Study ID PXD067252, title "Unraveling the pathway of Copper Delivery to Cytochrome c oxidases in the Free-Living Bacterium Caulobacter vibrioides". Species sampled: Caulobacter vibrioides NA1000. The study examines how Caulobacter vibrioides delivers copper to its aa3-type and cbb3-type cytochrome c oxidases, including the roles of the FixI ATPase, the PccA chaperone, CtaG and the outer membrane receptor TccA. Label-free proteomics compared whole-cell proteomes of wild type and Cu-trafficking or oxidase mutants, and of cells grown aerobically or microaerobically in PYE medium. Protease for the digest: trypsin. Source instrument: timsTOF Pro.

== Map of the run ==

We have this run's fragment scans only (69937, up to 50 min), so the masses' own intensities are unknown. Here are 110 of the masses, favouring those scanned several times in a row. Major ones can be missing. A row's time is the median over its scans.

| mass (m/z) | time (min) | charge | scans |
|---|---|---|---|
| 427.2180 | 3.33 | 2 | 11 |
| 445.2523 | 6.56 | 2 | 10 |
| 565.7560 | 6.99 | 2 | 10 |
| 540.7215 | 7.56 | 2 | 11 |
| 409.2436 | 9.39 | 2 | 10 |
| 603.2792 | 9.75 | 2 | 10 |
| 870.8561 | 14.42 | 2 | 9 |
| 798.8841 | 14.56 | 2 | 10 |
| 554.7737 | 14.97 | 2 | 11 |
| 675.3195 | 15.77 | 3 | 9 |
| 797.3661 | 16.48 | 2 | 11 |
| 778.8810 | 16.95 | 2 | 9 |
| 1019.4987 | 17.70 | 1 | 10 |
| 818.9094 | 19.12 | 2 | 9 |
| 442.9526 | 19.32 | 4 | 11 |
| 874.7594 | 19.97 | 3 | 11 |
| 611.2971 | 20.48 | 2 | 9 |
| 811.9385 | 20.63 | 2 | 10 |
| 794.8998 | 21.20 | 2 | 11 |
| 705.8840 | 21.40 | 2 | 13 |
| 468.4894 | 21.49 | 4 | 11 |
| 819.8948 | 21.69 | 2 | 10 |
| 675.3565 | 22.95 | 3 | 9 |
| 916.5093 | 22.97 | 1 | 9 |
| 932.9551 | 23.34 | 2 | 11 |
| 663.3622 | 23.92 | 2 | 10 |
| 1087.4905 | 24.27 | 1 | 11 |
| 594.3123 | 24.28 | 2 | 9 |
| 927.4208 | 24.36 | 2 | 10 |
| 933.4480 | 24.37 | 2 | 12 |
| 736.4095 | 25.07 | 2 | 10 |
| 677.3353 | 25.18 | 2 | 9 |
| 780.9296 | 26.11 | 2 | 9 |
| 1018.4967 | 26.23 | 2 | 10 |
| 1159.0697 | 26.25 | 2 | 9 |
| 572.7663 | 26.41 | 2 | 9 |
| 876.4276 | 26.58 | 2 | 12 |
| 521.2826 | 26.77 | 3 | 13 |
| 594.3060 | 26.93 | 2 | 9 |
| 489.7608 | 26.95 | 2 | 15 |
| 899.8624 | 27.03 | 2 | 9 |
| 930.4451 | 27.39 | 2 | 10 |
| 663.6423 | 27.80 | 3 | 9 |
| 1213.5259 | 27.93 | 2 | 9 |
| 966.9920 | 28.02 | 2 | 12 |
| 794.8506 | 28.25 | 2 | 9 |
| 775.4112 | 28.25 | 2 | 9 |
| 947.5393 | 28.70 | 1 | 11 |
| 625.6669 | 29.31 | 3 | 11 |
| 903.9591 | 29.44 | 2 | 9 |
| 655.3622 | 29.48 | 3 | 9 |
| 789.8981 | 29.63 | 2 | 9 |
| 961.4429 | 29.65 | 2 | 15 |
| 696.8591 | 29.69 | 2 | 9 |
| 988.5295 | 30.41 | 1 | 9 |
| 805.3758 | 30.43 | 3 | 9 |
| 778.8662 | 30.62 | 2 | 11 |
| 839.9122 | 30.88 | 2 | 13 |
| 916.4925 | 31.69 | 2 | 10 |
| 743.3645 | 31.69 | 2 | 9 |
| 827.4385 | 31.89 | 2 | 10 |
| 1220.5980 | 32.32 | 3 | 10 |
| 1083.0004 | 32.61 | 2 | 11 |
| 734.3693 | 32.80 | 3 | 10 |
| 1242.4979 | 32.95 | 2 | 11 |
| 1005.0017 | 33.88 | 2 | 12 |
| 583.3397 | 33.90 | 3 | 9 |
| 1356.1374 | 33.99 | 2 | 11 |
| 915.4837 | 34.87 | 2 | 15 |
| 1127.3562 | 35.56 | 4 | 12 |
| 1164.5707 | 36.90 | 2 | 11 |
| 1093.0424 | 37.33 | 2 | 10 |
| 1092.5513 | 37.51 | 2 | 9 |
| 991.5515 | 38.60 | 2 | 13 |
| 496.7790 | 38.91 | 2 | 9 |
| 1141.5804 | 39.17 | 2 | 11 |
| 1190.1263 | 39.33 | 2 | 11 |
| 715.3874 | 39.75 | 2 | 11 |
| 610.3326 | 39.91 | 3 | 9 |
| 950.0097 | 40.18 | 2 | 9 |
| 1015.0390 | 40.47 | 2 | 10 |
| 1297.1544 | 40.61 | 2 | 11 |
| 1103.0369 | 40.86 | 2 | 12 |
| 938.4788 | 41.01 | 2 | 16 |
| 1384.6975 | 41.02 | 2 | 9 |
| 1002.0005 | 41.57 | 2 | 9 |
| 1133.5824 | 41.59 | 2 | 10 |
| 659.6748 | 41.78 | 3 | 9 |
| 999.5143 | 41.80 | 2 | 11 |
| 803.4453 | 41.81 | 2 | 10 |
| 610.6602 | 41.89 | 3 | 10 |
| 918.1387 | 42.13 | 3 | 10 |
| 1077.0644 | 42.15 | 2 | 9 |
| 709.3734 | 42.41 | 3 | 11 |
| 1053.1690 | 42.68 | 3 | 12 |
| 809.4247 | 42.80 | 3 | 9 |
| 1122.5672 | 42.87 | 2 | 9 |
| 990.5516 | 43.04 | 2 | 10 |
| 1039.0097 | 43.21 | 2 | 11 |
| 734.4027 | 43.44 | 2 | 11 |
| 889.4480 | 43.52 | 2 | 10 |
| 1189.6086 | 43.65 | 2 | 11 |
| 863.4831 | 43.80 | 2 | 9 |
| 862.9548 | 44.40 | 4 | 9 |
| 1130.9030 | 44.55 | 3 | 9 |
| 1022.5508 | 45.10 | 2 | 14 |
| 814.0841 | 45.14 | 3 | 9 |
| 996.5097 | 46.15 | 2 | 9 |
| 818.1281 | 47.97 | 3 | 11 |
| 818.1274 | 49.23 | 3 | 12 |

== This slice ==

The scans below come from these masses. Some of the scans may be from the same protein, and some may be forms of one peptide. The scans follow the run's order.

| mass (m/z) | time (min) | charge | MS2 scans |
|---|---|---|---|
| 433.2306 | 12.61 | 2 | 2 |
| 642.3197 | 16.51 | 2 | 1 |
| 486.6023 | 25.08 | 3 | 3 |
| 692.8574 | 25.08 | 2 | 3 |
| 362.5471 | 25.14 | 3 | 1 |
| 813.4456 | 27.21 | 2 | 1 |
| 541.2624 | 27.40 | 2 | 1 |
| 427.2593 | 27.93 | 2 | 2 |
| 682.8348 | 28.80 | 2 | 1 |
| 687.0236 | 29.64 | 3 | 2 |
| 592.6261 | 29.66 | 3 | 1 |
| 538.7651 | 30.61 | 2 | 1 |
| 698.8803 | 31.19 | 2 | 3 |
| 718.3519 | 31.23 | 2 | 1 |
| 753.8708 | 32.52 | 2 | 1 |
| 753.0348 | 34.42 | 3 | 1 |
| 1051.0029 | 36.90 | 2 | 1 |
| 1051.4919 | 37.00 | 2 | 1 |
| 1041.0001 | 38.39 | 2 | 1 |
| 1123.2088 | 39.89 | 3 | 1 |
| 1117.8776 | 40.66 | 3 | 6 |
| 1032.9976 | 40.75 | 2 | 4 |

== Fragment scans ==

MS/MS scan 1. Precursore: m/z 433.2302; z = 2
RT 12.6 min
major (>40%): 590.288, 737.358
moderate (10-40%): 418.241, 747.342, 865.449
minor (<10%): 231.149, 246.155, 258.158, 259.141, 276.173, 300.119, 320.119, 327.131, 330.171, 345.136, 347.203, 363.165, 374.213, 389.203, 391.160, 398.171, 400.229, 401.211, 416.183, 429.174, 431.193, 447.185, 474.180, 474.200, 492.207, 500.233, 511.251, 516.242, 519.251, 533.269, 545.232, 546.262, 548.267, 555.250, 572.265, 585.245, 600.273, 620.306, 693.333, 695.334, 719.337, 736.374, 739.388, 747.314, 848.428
Fragment assignments:
* 246.155 = y2 +AR
* 347.203 = y3 +T
* 418.241 = y4 +A
* 533.269 = y5 +D
* 590.288 = y6 +G
* 737.358 = y7 +F
* 276.173 = b2 +KF
* 519.251 = b5 +GDA
* 620.306 = b6 +T
* 330.171 = y3-17
* 400.229 = y4-18
* 401.211 = y4-17
* 516.242 = y5-17
* 719.337 = y7-18
* 258.158 = b2-18
* 259.141 = b2-17
* 431.193 = b4-17
* 865.449 = precursor
* 391.160 = internal FGDA
Peptide: KFGDATAR
Confidence: near certain, 99%
Protein: Protein translocase subunit SecD (secD, A0A0H3C9Q4)

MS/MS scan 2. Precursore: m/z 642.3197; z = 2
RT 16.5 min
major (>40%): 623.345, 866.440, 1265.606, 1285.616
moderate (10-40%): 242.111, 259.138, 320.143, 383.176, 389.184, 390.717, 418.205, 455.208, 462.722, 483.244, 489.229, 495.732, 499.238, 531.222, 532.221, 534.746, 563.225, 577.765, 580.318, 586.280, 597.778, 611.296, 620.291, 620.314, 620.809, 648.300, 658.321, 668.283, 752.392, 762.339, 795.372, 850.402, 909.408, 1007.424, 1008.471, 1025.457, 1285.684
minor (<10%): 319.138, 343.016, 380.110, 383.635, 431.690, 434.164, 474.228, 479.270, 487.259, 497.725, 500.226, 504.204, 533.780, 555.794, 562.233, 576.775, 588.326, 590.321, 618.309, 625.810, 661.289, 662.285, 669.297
Fragment assignments:
* 623.345 = y5
* 752.392 = y6 +E
* 866.440 = y7 +N
* 418.205 = b4
* 661.289 = b6 +NE
* 762.339 = b7 +T
* 909.408 = b8 +F
* 455.208 = b8^2
* 1008.471 = b9 +V
* 259.138 = y2-17
* 495.732 = b9-18^2
Peptide: SSSRNETFVTR
Confidence: near certain, 99%
Protein: DUF4198 domain-containing protein (CCNA_03157, A0A0H3CE32)

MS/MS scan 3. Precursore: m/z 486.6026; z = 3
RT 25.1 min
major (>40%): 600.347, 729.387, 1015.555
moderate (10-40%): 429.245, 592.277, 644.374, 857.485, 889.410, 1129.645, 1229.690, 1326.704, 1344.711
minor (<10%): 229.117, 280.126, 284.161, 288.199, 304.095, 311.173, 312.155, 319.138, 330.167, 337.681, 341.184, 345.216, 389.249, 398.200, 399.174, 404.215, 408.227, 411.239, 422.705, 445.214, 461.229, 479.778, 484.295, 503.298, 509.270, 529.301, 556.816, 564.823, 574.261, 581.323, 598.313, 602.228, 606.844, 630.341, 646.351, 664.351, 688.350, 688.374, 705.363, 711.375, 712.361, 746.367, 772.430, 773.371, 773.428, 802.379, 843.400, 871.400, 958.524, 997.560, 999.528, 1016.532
Fragment assignments:
* 389.249 = y3 +ITR
* 503.298 = y4 +N
* 600.347 = y5 +P
* 729.387 = y6 +E
* 857.485 = y7 +K
* 429.245 = y7^2
* 958.524 = y8 +T
* 479.778 = y8^2
* 1015.555 = y9 +G
* 564.823 = y10^2 +L
* 1229.690 = y11 +T
* 1344.711 = y12 +D
* 229.117 = b2 +ID
* 330.167 = b3 +T
* 711.375 = y6-18
* 712.361 = y6-17
* 997.560 = y9-18
* 606.844 = y11-17^2
* 1326.704 = y12-18
* 664.351 = y12-17^2
* 312.155 = b3-18
Peptide: IDTLGTKEPNITR
Confidence: near certain, 99%
Protein: Protein translocase subunit SecD (secD, A0A0H3C9Q4)

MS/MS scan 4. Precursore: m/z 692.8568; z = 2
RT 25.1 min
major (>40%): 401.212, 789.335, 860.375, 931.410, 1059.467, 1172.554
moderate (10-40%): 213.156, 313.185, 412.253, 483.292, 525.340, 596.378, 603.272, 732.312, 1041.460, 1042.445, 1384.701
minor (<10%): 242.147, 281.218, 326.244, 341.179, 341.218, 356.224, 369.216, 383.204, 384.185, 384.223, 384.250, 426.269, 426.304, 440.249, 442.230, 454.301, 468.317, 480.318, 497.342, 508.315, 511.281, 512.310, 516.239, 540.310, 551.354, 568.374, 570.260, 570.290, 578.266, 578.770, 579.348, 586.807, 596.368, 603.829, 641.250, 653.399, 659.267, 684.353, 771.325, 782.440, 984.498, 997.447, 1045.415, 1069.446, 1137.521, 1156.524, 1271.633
Fragment assignments:
* 401.212 = y3 +PER
* 516.239 = y4 +D
* 603.272 = y5 +S
* 732.312 = y6 +E
* 789.335 = y7 +G
* 860.375 = y8 +A
* 931.410 = y9 +A
* 1059.467 = y10 +Q
* 1172.554 = y11 +I
* 1271.633 = y12 +V
* 213.156 = b2 +IV
* 326.244 = b3 +I
* 454.301 = b4 +Q
* 525.340 = b5 +A
* 596.378 = b6 +A
* 653.399 = b7 +G
* 782.440 = b8 +E
* 984.498 = b10 +SD
* 383.204 = y3-18
* 384.185 = y3-17
* 771.325 = y7-18
* 1041.460 = y10-18
* 1042.445 = y10-17
* 578.266 = y11-17^2
* 508.315 = b5-17
* 579.348 = b6-17
* 426.304 = a4
* 497.342 = a5
* 684.353 = precursor-17^2
* 1384.701 = precursor
* 242.147 = internal IQ
* 313.185 = internal IQA
* 341.218 = internal VIQ
* 384.223 = internal IQAA
* 412.253 = internal VIQA
* 578.770 = y11-17^2 isotope
Peptide: IVIQAAGESDPER
Confidence: near certain, 99%
Protein: Protein translocase subunit SecD (secD, A0A0H3C9Q4)

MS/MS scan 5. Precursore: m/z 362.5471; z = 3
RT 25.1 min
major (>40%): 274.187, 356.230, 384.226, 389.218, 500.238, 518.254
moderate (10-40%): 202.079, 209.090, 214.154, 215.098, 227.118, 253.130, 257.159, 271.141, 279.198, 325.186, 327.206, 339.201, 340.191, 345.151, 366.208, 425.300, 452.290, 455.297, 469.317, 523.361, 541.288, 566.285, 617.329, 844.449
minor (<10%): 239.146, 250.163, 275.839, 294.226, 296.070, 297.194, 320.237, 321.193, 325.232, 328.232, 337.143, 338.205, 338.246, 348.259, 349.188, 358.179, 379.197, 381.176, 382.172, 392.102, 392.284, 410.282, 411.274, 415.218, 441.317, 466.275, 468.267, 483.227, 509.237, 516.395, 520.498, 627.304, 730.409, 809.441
Fragment assignments:
* 274.187 = y2 +VR
* 389.218 = y3 +D
* 518.254 = y4 +E
* 617.329 = y5 +V
* 730.409 = y6 +L
* 844.449 = y7 +N
* 356.230 = b3 +LKN
* 469.317 = b4 +L
* 257.159 = y2-17
* 500.238 = y4-18
* 339.201 = b3-17
* 452.290 = b4-17
* 328.232 = a3
* 441.317 = a4
* 327.206 = internal NLV
* 455.297 = internal KNLV
Peptide: LKNLVEDVR
Confidence: near certain, 99%
Protein: Protein translocase subunit SecD (secD, A0A0H3C9Q4)

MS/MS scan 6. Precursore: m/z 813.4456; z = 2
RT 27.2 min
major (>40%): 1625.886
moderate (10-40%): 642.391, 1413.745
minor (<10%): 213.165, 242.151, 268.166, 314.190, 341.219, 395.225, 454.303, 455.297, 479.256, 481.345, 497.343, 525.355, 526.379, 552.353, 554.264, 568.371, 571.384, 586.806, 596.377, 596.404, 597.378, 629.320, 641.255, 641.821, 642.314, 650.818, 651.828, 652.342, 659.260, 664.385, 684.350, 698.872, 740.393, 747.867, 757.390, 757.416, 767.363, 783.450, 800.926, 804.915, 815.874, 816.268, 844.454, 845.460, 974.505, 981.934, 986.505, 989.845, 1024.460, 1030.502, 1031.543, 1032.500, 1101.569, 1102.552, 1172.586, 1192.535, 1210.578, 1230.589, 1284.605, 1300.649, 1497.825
Compared with scan 4, this peptide measures about 241.18 Da heavier. The peaks in common include that scan's b4 and b6. Shifted by that mass: that scan's y3 to 642.391 (y5 here), y4 to 757.416 (y6 here), y5 to 844.454 (y7 here), y7 to 1030.502 (y9 here), y8 to 1101.569 (y10 here).
Fragment assignments:
* 642.391 = y5
* 757.416 = y6 +D
* 844.454 = y7 +S
* 1030.502 = y9 +GE
* 1101.569 = y10 +A
* 1172.586 = y11 +A
* 586.806 = y11^2
* 1300.649 = y12 +Q
* 650.818 = y12^2
* 1413.745 = y13 +I
* 454.303 = b4
* 596.377 = b6 +AA
* 1210.578 = b12
* 740.393 = b14^2 +RL
* 641.821 = y12-18^2
* 642.314 = y12-17^2
* 1625.886 = precursor
* 341.219 = internal VIQ
Peptide: IVIQAAGESDPERLK
Confidence: near certain, 99%
Protein: Protein translocase subunit SecD (secD, A0A0H3C9Q4)

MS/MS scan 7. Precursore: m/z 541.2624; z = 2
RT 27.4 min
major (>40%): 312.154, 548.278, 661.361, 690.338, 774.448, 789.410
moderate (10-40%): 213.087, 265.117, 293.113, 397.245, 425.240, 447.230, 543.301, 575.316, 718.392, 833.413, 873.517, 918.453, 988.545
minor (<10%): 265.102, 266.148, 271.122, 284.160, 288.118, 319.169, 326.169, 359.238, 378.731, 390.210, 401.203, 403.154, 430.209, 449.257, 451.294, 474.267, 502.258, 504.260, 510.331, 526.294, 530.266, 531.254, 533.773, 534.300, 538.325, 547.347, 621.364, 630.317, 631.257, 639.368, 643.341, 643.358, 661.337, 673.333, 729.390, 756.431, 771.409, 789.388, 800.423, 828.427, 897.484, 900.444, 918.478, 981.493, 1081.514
Fragment assignments:
* 359.238 = y3 +ALR
* 474.267 = y4 +D
* 575.316 = y5 +T
* 690.338 = y6 +D
* 789.410 = y7 +V
* 918.453 = y8 +E
* 293.113 = b2 +YE
* 900.444 = y8-18
* 265.117 = a2
* 1081.514 = precursor
* 288.118 = internal TDA
* 401.203 = internal TDAL
Peptide: YEVDTDALR
Confidence: near certain, 99%
Protein: Protein translocase subunit SecD (secD, A0A0H3C9Q4)

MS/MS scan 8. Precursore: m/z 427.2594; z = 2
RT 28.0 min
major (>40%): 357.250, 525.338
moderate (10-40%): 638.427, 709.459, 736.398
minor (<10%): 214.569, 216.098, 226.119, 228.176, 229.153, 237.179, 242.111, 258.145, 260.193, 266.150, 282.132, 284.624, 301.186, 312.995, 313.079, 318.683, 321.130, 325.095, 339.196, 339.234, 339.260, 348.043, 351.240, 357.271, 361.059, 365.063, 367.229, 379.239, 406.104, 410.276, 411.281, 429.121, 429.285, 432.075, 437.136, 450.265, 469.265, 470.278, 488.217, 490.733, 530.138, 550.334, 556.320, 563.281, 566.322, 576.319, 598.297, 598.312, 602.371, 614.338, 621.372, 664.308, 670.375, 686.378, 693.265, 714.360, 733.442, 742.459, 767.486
Fragment assignments:
* 260.193 = y2 +LK
* 357.250 = y3 +P
* 525.338 = y5 +PA
* 638.427 = y6 +L
* 709.459 = y7 +A
* 216.098 = b3 +SGA
* 410.276 = y4-18
* 576.319 = b7-18
* 266.150 = internal PAP
Peptide: SGALPAPLK
Confidence: near certain, 99%
Protein: Protein translocase subunit SecD (secD, A0A0H3C9Q4)

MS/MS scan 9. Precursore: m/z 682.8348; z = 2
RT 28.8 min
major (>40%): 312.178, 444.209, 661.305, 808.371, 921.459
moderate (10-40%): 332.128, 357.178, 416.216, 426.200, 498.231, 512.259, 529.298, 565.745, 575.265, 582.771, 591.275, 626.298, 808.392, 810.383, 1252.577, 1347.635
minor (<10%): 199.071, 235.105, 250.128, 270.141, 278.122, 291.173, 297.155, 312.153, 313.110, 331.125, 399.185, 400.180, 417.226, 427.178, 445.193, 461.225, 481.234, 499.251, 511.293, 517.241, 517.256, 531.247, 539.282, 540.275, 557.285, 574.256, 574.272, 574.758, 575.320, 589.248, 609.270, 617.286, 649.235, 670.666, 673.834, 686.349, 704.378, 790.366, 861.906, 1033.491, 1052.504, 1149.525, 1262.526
Fragment assignments:
* 312.178 = y2 +HR
* 661.305 = y5 +YAD
* 808.371 = y6 +F
* 921.459 = y7 +L
* 461.225 = y7^2
* 582.771 = y9^2 +NE
* 626.298 = y10^2 +S
* 444.209 = b4
* 557.285 = b5 +L
* 790.366 = y6-18
* 517.241 = y8-17^2
* 574.256 = y9-17^2
* 617.286 = y10-18^2
* 297.155 = b3-18
* 426.200 = b4-18
* 427.178 = b4-17
* 539.282 = b5-18
* 686.349 = b6-18
* 416.216 = a4
* 529.298 = a5
* 673.834 = precursor-18^2
* 235.105 = internal YA
* 331.125 = internal SNE
* 357.178 = internal NEL
* 574.758 = y9-17^2 isotope
Peptide: ISNELFYADHR
Confidence: near certain, 99%
Protein: DUF4198 domain-containing protein (CCNA_03157, A0A0H3CE32)

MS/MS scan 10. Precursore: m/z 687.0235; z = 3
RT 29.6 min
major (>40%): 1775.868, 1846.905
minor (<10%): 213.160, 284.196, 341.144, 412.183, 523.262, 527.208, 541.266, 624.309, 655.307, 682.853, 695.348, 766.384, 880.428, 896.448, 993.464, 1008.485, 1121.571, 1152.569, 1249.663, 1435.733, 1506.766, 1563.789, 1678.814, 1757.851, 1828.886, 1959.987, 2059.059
Fragment assignments:
* 523.262 = y4
* 624.309 = y5 +T
* 695.348 = y6 +A
* 766.384 = y7 +A
* 880.428 = y8 +N
* 1008.485 = y9 +Q
* 1121.571 = y10 +I
* 1249.663 = y11 +K
* 1506.766 = y14 +AAD
* 1563.789 = y15 +G
* 1678.814 = y16 +D
* 1775.868 = y17 +P
* 1846.905 = y18 +A
* 1959.987 = y19 +I
* 213.160 = b2 +VI
* 284.196 = b3 +A
* 1757.851 = y17-18
* 1828.886 = y18-18
* 2059.059 = precursor
* 341.144 = internal APDG
* 412.183 = internal PDGAA
* 527.208 = internal PDGAAD
Peptide: VIAPDGAADKIQNAATGQYR
Confidence: near certain, 99%
Protein: DUF4198 domain-containing protein (CCNA_03157, A0A0H3CE32)

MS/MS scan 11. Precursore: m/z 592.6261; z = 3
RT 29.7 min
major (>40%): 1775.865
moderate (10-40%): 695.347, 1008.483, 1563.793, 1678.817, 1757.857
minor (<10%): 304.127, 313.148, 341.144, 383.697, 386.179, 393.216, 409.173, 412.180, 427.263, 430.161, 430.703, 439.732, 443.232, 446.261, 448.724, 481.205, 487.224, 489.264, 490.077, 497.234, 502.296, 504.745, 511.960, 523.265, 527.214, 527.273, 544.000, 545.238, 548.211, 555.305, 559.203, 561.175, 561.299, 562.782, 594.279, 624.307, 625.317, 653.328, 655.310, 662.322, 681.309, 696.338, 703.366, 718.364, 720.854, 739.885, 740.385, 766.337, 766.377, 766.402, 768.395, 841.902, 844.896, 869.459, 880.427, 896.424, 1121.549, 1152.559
Relative to scan 10, the neutral mass is about 283.19 Da lighter. Shared peaks include that scan's y5, y6, y7, y8, y9, y10, y15 and y16.
Fragment assignments:
* 523.265 = y4
* 624.307 = y5 +T
* 695.347 = y6 +A
* 766.377 = y7 +A
* 383.697 = y7^2
* 880.427 = y8 +N
* 1008.483 = y9 +Q
* 504.745 = y9^2
* 1121.549 = y10 +I
* 561.299 = y10^2
* 718.364 = y13^2 +ADK
* 1563.793 = y15 +GA
* 1678.817 = y16 +D
* 341.144 = b4
* 412.180 = b5 +A
* 527.214 = b6 +D
* 655.310 = b7 +K
* 768.395 = b8 +I
* 448.724 = b9^2 +Q
* 1152.559 = b12 +NAA
* 497.234 = b10-17^2
* 313.148 = a4
* 1775.865 = precursor
Peptide: PDGAADKIQNAATGQYR
Confidence: near certain, 99%
Protein: DUF4198 domain-containing protein (CCNA_03157, A0A0H3CE32)

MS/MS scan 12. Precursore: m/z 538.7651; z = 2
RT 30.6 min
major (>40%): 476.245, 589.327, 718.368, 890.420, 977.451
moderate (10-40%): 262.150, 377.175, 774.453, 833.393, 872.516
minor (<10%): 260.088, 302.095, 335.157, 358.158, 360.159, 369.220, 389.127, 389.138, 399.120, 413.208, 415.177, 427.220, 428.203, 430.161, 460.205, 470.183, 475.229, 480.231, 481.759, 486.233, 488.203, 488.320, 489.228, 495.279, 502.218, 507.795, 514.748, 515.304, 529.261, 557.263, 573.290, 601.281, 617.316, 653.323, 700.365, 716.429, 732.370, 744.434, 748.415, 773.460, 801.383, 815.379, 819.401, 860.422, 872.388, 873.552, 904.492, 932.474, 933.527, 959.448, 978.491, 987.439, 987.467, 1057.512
Fragment assignments:
* 262.150 = y2 +SR
* 377.175 = y3 +D
* 476.245 = y4 +V
* 589.327 = y5 +L
* 718.368 = y6 +E
* 833.393 = y7 +D
* 890.420 = y8 +G
* 977.451 = y9 +S
* 489.228 = y9^2
* 488.203 = b5
* 601.281 = b6 +L
* 815.379 = b8 +VD
* 700.365 = y6-18
* 959.448 = y9-18
* 480.231 = y9-18^2
* 470.183 = b5-18
* 460.205 = a5
* 573.290 = a6
* 260.088 = internal SGD
* 302.095 = internal GDE
* 358.158 = internal DEL
* 389.127 = internal SGDE
Peptide: VSGDELVDSR
Confidence: near certain, 99%
Protein: Protein translocase subunit SecD (secD, A0A0H3C9Q4)

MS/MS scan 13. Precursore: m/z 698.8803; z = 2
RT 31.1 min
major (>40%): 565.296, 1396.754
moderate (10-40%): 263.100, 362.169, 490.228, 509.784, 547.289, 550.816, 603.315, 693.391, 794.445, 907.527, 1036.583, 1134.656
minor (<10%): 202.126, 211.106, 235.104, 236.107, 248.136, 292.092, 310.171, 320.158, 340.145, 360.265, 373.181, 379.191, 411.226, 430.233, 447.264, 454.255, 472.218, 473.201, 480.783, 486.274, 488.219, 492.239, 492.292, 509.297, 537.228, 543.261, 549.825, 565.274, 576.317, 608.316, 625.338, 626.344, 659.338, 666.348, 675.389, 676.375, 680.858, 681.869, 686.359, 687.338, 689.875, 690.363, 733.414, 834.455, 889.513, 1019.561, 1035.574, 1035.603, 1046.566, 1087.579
Fragment assignments:
* 310.171 = y2 +YK
* 411.226 = y3 +T
* 565.296 = y5 +PG
* 693.391 = y6 +K
* 794.445 = y7 +T
* 907.527 = y8 +L
* 1035.574 = y9 +Q
* 1134.656 = y10 +V
* 625.338 = y11^2 +D
* 263.100 = b2 +FD
* 362.169 = b3 +V
* 490.228 = b4 +Q
* 603.315 = b5 +L
* 1087.579 = b10
* 547.289 = y5-18
* 675.389 = y6-18
* 676.375 = y6-17
* 889.513 = y8-18
* 509.297 = y9-18^2
* 509.784 = y9-17^2
* 472.218 = b4-18
* 473.201 = b4-17
* 686.359 = b6-18
* 687.338 = b6-17
* 235.104 = a2
* 689.875 = precursor-18^2
* 690.363 = precursor-17^2
Peptide: FDVQLTKPGTYK
Confidence: near certain, 99%
Protein: DUF4198 domain-containing protein (CCNA_03157, A0A0H3CE32)

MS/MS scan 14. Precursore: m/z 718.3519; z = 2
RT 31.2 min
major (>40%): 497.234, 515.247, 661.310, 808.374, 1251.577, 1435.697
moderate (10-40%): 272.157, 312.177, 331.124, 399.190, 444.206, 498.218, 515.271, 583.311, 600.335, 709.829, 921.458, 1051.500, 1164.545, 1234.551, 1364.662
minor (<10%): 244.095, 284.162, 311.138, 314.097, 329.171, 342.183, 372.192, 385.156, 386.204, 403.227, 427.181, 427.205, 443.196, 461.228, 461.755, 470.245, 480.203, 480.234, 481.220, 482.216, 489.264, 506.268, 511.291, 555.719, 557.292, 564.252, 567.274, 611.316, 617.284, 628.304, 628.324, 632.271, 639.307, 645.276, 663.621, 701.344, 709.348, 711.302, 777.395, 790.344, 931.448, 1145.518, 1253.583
Relative to scan 9, the neutral mass is about 71.03 Da heavier. The peaks in common include scan 9's y2, y5, y6, y7 and y7^2. Moved by the same mass: scan 9's b4 to 515.247 (b5 here), b5 to 628.324 (b6 here).
Fragment assignments:
* 312.177 = y2 +HR
* 427.205 = y3 +D
* 661.310 = y5 +YA
* 808.374 = y6 +F
* 921.458 = y7 +L
* 461.228 = y7^2
* 1164.545 = y9 +NE
* 1251.577 = y10 +S
* 1364.662 = y11 +I
* 272.157 = b3 +AIS
* 386.204 = b4 +N
* 515.247 = b5 +E
* 628.324 = b6 +L
* 480.234 = y4-18
* 481.220 = y4-17
* 1234.551 = y10-17
* 617.284 = y10-18^2
* 497.234 = b5-18
* 498.218 = b5-17
* 600.335 = a6
* 709.348 = precursor-18^2
* 1435.697 = precursor
* 244.095 = internal NE
* 311.138 = internal FY
* 331.124 = internal SNE
* 444.206 = internal ISNE
Peptide: AISNELFYADHR
Confidence: near certain, 99%
Protein: DUF4198 domain-containing protein (CCNA_03157, A0A0H3CE32)

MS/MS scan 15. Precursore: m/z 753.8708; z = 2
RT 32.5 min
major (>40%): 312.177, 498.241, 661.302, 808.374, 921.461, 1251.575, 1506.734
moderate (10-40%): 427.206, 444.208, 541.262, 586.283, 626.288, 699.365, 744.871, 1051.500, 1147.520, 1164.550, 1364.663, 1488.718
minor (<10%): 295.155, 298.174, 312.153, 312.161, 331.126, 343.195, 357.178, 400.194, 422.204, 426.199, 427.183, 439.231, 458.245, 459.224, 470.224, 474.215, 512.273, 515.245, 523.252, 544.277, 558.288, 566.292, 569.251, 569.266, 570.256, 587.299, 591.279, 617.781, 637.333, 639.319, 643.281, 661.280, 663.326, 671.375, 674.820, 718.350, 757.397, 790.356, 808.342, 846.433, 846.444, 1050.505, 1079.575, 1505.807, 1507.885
Relative to scan 14, this peptide measures about 71.04 Da heavier. Recurring here: scan 14's y2, y3, y5, y6, y7, y9, y10 and y11. Shifted by that mass: scan 14's b3 to 343.195 (b4 here), b5 to 586.283 (b6 here), b6 to 699.365 (b7 here).
Fragment assignments:
* 312.177 = y2 +HR
* 427.206 = y3 +D
* 498.241 = y4 +A
* 661.302 = y5 +Y
* 808.374 = y6 +F
* 921.461 = y7 +L
* 1050.505 = y8 +E
* 1164.550 = y9 +N
* 1251.575 = y10 +S
* 626.288 = y10^2
* 1364.663 = y11 +I
* 718.350 = y12^2 +A
* 343.195 = b4
* 586.283 = b6 +NE
* 699.365 = b7 +L
* 846.433 = b8 +F
* 295.155 = y2-17
* 790.356 = y6-18
* 1147.520 = y9-17
* 617.781 = y10-17^2
* 439.231 = b5-18
* 569.251 = b6-17
* 558.288 = a6
* 671.375 = a7
* 744.871 = precursor-18^2
* 1506.734 = precursor
* 331.126 = internal SNE
* 357.178 = internal NEL
* 444.208 = internal ISNE
Peptide: AAISNELFYADHR
Confidence: near certain, 99%
Protein: DUF4198 domain-containing protein (CCNA_03157, A0A0H3CE32)

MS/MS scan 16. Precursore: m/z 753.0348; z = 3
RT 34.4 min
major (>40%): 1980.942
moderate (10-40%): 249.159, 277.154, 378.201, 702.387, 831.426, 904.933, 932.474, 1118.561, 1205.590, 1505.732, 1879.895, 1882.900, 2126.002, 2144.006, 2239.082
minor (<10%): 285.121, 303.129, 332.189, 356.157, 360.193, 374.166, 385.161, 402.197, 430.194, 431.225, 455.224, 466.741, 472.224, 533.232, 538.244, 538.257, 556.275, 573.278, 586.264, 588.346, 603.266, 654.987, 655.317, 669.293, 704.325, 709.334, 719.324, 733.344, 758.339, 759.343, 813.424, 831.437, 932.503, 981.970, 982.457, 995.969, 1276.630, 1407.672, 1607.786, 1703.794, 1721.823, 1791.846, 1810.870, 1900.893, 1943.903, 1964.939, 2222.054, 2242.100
Fragment assignments:
* 588.346 = y5
* 702.387 = y6 +N
* 831.437 = y7 +E
* 932.474 = y8 +T
* 466.741 = y8^2
* 1118.561 = y9 +W
* 1205.590 = y10 +S
* 1276.630 = y11 +A
* 1407.672 = y12 +M
* 1607.786 = y14 +TV
* 1721.823 = y15 +N
* 904.933 = y16^2 +S
* 1879.895 = y17 +A
* 1980.942 = y18 +T
* 2144.006 = y19 +Y
* 277.154 = b2 +IY
* 378.201 = b3 +T
* 813.424 = y7-18
* 1703.794 = y15-18
* 1791.846 = y16-17
* 981.970 = y18-18^2
* 982.457 = y18-17^2
* 2126.002 = y19-18
* 360.193 = b3-18
* 431.225 = b4-18
* 733.344 = b7-18
* 249.159 = a2
* 285.121 = internal SNT-18
* 303.129 = internal SNT
* 374.166 = internal TASN
* 402.197 = internal SNTV
Peptide: IYTASNTVMASWTENGEVKR
Confidence: near certain, 99%
Protein: DUF4198 domain-containing protein (CCNA_03157, A0A0H3CE32)

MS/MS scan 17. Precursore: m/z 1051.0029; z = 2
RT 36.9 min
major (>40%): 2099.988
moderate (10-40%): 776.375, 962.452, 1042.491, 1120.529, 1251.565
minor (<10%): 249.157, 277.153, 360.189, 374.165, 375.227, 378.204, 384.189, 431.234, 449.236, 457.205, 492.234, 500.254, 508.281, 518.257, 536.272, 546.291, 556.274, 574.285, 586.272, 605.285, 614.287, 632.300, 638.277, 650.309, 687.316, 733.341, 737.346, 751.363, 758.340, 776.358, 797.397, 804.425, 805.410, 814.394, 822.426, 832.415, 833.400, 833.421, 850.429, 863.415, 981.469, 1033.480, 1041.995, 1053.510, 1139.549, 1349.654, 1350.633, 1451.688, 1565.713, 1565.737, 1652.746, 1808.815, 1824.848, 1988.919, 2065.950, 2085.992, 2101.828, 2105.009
Against scan 16, this peptide measures about 156.09 Da lighter. The peaks in common include that scan's b2 and b3. Shifted by that mass: scan 16's y6 to 546.291 (y5 here), y8 to 776.375 (y7 here), y9 to 962.452 (y8 here), y11 to 1120.529 (y10 here), y12 to 1251.565 (y11 here).
Fragment assignments:
* 375.227 = y3 +EVK
* 546.291 = y5 +NG
* 776.375 = y7 +TE
* 962.452 = y8 +W
* 1120.529 = y10 +AS
* 1251.565 = y11 +M
* 1350.633 = y12 +V
* 1451.688 = y13 +T
* 1565.737 = y14 +N
* 1652.746 = y15 +S
* 1824.848 = y17 +TA
* 277.153 = b2 +IY
* 378.204 = b3 +T
* 449.236 = b4 +A
* 536.272 = b5 +S
* 650.309 = b6 +N
* 751.363 = b7 +T
* 850.429 = b8 +V
* 981.469 = b9 +M
* 1139.549 = b11 +AS
* 360.189 = b3-18
* 431.234 = b4-18
* 518.257 = b5-18
* 632.300 = b6-18
* 733.341 = b7-18
* 832.415 = b8-18
* 833.400 = b8-17
* 249.157 = a2
* 1041.995 = precursor-18^2
* 1042.491 = precursor-17^2
* 374.165 = internal TASN
Peptide: IYTASNTVMASWTENGEVK
Confidence: near certain, 99%
Protein: DUF4198 domain-containing protein (CCNA_03157, A0A0H3CE32)

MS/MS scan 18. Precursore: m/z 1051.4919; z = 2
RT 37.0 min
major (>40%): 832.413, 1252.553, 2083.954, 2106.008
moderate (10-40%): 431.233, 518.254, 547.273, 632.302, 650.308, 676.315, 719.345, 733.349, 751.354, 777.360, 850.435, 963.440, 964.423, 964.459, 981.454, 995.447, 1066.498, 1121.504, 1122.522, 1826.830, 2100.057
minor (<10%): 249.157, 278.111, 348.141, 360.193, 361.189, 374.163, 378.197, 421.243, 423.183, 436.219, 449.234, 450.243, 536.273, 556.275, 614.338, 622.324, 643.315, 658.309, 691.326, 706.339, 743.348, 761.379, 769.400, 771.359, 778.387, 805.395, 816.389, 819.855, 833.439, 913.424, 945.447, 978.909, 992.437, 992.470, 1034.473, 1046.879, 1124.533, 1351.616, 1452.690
Compared with scan 17, the neutral mass is about 0.98 Da heavier. Shared peaks include that scan's b3, b4, b5, b6, b7, b8 and b9. Shifted by that mass: that scan's y5 to 547.273, y7 to 777.360, y8 to 963.440, y10 to 1121.504, y11 to 1252.553.
Fragment assignments:
* 547.273 = y5
* 676.315 = y6 +E
* 777.360 = y7 +T
* 963.440 = y8 +W
* 1121.504 = y10 +AS
* 1252.553 = y11 +M
* 1351.616 = y12 +V
* 1452.690 = y13 +T
* 913.424 = y17^2
* 378.197 = b3 +IYT
* 449.234 = b4 +A
* 536.273 = b5 +S
* 650.308 = b6 +N
* 751.354 = b7 +T
* 850.435 = b8 +V
* 981.454 = b9 +M
* 658.309 = y6-18
* 945.447 = y8-18
* 360.193 = b3-18
* 431.233 = b4-18
* 518.254 = b5-18
* 632.302 = b6-18
* 733.349 = b7-18
* 832.413 = b8-18
* 964.459 = b9-17
* 1122.522 = b11-17
* 249.157 = a2
* 421.243 = a4
* 423.183 = internal YTAS
Peptide: IYTASNTVMASWTEN(+0.98)GEVK
Confidence: very likely, 85%
Competing matches: something unlisted (long shot, 15%)
Protein: DUF4198 domain-containing protein (CCNA_03157, A0A0H3CE32)

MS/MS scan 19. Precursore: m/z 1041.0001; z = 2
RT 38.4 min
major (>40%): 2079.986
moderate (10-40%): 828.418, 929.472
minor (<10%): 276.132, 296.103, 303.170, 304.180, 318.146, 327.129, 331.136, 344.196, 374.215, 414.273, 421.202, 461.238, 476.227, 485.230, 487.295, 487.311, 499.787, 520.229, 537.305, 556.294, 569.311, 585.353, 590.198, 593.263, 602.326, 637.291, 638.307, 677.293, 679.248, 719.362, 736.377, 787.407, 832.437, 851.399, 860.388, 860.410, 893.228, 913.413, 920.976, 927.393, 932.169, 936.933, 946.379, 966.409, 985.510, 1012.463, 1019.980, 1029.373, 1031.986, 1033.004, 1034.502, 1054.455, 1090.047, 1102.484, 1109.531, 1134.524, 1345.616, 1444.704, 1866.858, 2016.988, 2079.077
Fragment assignments:
* 374.215 = y4
* 487.295 = y5 +I
* 602.326 = y6 +D
* 828.418 = y8 +PE
* 929.472 = y9 +T
* 1345.616 = y13
* 1444.704 = y14 +V
* 860.388 = y16^2 +QM(+15.99)
* 1866.858 = y17 +F
* 637.291 = b5
* 736.377 = b6 +V
* 851.399 = b7 +D
* 966.409 = b8 +D
* 344.196 = b3-18
* 1134.524 = b10-18
* 1031.986 = precursor-18^2
Peptide: LTFQM(+15.99)VDDSVTPEDIAAGR
Confidence: near certain, 99%
Protein: Protein translocase subunit SecD (secD, A0A0H3C9Q4)

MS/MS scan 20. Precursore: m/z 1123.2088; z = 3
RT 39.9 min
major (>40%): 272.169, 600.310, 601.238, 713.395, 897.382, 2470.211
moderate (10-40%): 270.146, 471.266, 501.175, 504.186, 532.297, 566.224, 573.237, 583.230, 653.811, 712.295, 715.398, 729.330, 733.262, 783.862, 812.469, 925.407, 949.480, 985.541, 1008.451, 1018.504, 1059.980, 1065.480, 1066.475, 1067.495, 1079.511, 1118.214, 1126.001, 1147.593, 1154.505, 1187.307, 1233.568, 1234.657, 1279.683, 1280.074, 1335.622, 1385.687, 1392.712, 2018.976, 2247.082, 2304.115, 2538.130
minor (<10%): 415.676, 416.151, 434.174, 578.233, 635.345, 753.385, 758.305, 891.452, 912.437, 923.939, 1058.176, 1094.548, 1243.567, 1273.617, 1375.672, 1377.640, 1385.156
Fragment assignments:
* 272.169 = y2 +RP
* 471.266 = y4 +AQ
* 600.310 = y5 +E
* 713.395 = y6 +I
* 812.469 = y7 +V
* 1147.593 = y10 +YTA
* 1234.657 = y11 +S
* 1392.712 = y13 +SA
* 912.437 = y18^2
* 601.238 = b8
* 897.382 = b12
* 1065.480 = b14 +PA
* 1233.568 = b16 +PA
* 1375.672 = y13-17
* 753.385 = y14-18^2
* 1094.548 = y22-18^2
* 583.230 = b8-18
* 2538.130 = b30-18
* 270.146 = internal PAT
* 1066.475 = b14 isotope
Peptide: GGPGM(+15.99)GGAPGAAPAPATPLAGDGMSASYTAVIEAQRP
Confidence: very likely, 90%
Protein: DUF4198 domain-containing protein (CCNA_03157, A0A0H3CE32)

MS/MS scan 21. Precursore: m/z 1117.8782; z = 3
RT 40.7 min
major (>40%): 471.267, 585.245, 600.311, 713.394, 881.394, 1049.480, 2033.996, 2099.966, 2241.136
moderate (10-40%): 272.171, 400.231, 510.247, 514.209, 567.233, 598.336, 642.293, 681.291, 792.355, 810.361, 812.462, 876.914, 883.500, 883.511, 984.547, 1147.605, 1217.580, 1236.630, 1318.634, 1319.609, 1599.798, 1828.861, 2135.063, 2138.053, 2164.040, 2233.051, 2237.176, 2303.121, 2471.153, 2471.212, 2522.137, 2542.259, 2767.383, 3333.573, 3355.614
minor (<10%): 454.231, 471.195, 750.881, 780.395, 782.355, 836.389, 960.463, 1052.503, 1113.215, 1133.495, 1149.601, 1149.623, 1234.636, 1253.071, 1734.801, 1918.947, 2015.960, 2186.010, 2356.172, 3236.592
Against scan 20, this peptide measures about 15.99 Da lighter. The peaks in common include scan 20's y2, y4, y5, y6, y7, y10 and y11. Moved by the same mass: that scan's b8 to 585.245, b12 to 881.394, b14 to 1049.480, b16 to 1217.580.
Fragment assignments:
* 272.171 = y2 +RP
* 400.231 = y3 +Q
* 471.267 = y4 +A
* 600.311 = y5 +E
* 713.394 = y6 +I
* 812.462 = y7 +V
* 883.500 = y8 +A
* 984.547 = y9 +T
* 1147.605 = y10 +Y
* 1234.636 = y11 +S
* 876.914 = y17^2
* 2033.996 = y20 +PLA
* 2135.063 = y21 +T
* 2303.121 = y23 +PA
* 2471.212 = y25 +PA
* 2542.259 = y26 +A
* 2767.383 = y29 +PGA
* 514.209 = b7
* 585.245 = b8 +A
* 810.361 = b11 +PGA
* 881.394 = b12 +A
* 1049.480 = b14 +PA
* 1217.580 = b16 +PA
* 1318.634 = b17 +T
* 1599.798 = b20 +PLA
* 1828.861 = b23 +GDG
* 3236.592 = b36
* 1734.801 = y17-18
* 1918.947 = y19-18
* 960.463 = y19-17^2
* 2015.960 = y20-18
* 2356.172 = y24-18
* 567.233 = b8-18
* 792.355 = b11-18
* 2099.966 = b26-18
* 2522.137 = b30-18
* 454.231 = internal PLAGD
Peptide: GGPGMGGAPGAAPAPATPLAGDGMSASYTAVIEAQRP
Confidence: near certain, 99%
Protein: DUF4198 domain-containing protein (CCNA_03157, A0A0H3CE32)

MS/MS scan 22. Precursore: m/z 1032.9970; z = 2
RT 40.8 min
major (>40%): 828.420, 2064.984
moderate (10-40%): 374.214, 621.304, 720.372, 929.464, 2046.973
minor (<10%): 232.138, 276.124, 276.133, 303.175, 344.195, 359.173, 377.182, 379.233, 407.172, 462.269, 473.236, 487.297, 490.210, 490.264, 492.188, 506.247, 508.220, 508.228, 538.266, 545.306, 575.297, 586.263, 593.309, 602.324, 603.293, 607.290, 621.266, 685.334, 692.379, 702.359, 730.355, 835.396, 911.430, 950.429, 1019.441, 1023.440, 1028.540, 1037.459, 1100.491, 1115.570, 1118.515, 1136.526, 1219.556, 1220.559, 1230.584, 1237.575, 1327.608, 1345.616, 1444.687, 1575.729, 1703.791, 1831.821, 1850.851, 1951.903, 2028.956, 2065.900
Relative to scan 19, the neutral mass is about 16.01 Da lighter. The peaks in common include that scan's y4, y5, y6, y8, y9, y13 and y14. Shifted by that mass: that scan's b6 to 720.372, b7 to 835.396, y17 to 1850.851.
Fragment assignments:
* 232.138 = y2 +GR
* 303.175 = y3 +A
* 374.214 = y4 +A
* 487.297 = y5 +I
* 602.324 = y6 +D
* 828.420 = y8 +PE
* 929.464 = y9 +T
* 1028.540 = y10 +V
* 1115.570 = y11 +S
* 1230.584 = y12 +D
* 1345.616 = y13 +D
* 1444.687 = y14 +V
* 1575.729 = y15 +M
* 1703.791 = y16 +Q
* 1850.851 = y17 +F
* 1951.903 = y18 +T
* 490.264 = b4
* 621.304 = b5 +M
* 720.372 = b6 +V
* 835.396 = b7 +D
* 950.429 = b8 +D
* 1037.459 = b9 +S
* 1136.526 = b10 +V
* 1237.575 = b11 +T
* 607.290 = y12-17^2
* 1327.608 = y13-18
* 344.195 = b3-18
* 473.236 = b4-17
* 603.293 = b5-18
* 702.359 = b6-18
* 1019.441 = b9-18
* 1118.515 = b10-18
* 1219.556 = b11-18
* 1220.559 = b11-17
* 462.269 = a4
* 593.309 = a5
* 692.379 = a6
* 2064.984 = precursor
* 276.133 = internal FQ
* 359.173 = internal QMV
* 377.182 = internal TFQ
* 407.172 = internal FQM
* 508.220 = internal TFQM
Peptide: LTFQMVDDSVTPEDIAAGR
Confidence: near certain, 99%
Protein: Protein translocase subunit SecD (secD, A0A0H3C9Q4)

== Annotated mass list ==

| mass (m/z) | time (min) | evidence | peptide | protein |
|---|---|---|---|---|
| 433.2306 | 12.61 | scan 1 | KFGDATAR | secD |
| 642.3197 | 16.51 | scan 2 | SSSRNETFVTR | DUF4198 domain-containing protein (A0A0H3CE32) |
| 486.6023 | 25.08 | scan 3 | IDTLGTKEPNITR | secD |
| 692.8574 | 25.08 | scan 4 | IVIQAAGESDPER | secD |
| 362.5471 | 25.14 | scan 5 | LKNLVEDVR | secD |
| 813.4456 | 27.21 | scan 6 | IVIQAAGESDPERLK | secD |
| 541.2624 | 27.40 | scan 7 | YEVDTDALR | secD |
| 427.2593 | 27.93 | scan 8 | SGALPAPLK | secD |
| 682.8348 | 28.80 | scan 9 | ISNELFYADHR | DUF4198 domain-containing protein (A0A0H3CE32) |
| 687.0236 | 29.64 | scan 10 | VIAPDGAADKIQNAATGQYR | DUF4198 domain-containing protein (A0A0H3CE32) |
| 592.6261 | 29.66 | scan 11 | PDGAADKIQNAATGQYR | DUF4198 domain-containing protein (A0A0H3CE32) |
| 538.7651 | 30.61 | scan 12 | VSGDELVDSR | secD |
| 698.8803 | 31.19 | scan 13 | FDVQLTKPGTYK | DUF4198 domain-containing protein (A0A0H3CE32) |
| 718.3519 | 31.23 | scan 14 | AISNELFYADHR | DUF4198 domain-containing protein (A0A0H3CE32) |
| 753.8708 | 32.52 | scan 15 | AAISNELFYADHR | DUF4198 domain-containing protein (A0A0H3CE32) |
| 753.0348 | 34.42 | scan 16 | IYTASNTVMASWTENGEVKR | DUF4198 domain-containing protein (A0A0H3CE32) |
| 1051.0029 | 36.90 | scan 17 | IYTASNTVMASWTENGEVK | DUF4198 domain-containing protein (A0A0H3CE32) |
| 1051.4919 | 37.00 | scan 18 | IYTASNTVMASWTEN(+0.98)GEVK | DUF4198 domain-containing protein (A0A0H3CE32) |
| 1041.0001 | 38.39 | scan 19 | LTFQM(+15.99)VDDSVTPEDIAAGR | secD |
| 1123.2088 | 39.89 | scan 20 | GGPGM(+15.99)GGAPGAAPAPATPLAGDGMSASYTAVIEAQRP | DUF4198 domain-containing protein (A0A0H3CE32) |
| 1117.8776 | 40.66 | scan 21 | GGPGMGGAPGAAPAPATPLAGDGMSASYTAVIEAQRP | DUF4198 domain-containing protein (A0A0H3CE32) |
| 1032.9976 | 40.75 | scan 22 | LTFQMVDDSVTPEDIAAGR | secD |

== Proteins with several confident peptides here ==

- Scans 1, 3, 4, 5, 6, 7, 8, 12, 19 and 22: 9 peptides of Protein translocase subunit SecD (secD, A0A0H3C9Q4). These scans cover residues 59-67, 71-79, 171-183, 189-203, 212-230, 256-265, 287-294 and 343-351 of its 532 residues.
- Scans 2, 9, 10, 11, 13, 14, 15, 16, 17, 18, 20 and 21: 10 peptides of DUF4198 domain-containing protein (CCNA_03157, A0A0H3CE32). These scans cover residues 52-64, 73-92, 95-126, 150-160 and 258-294 of its 294 residues.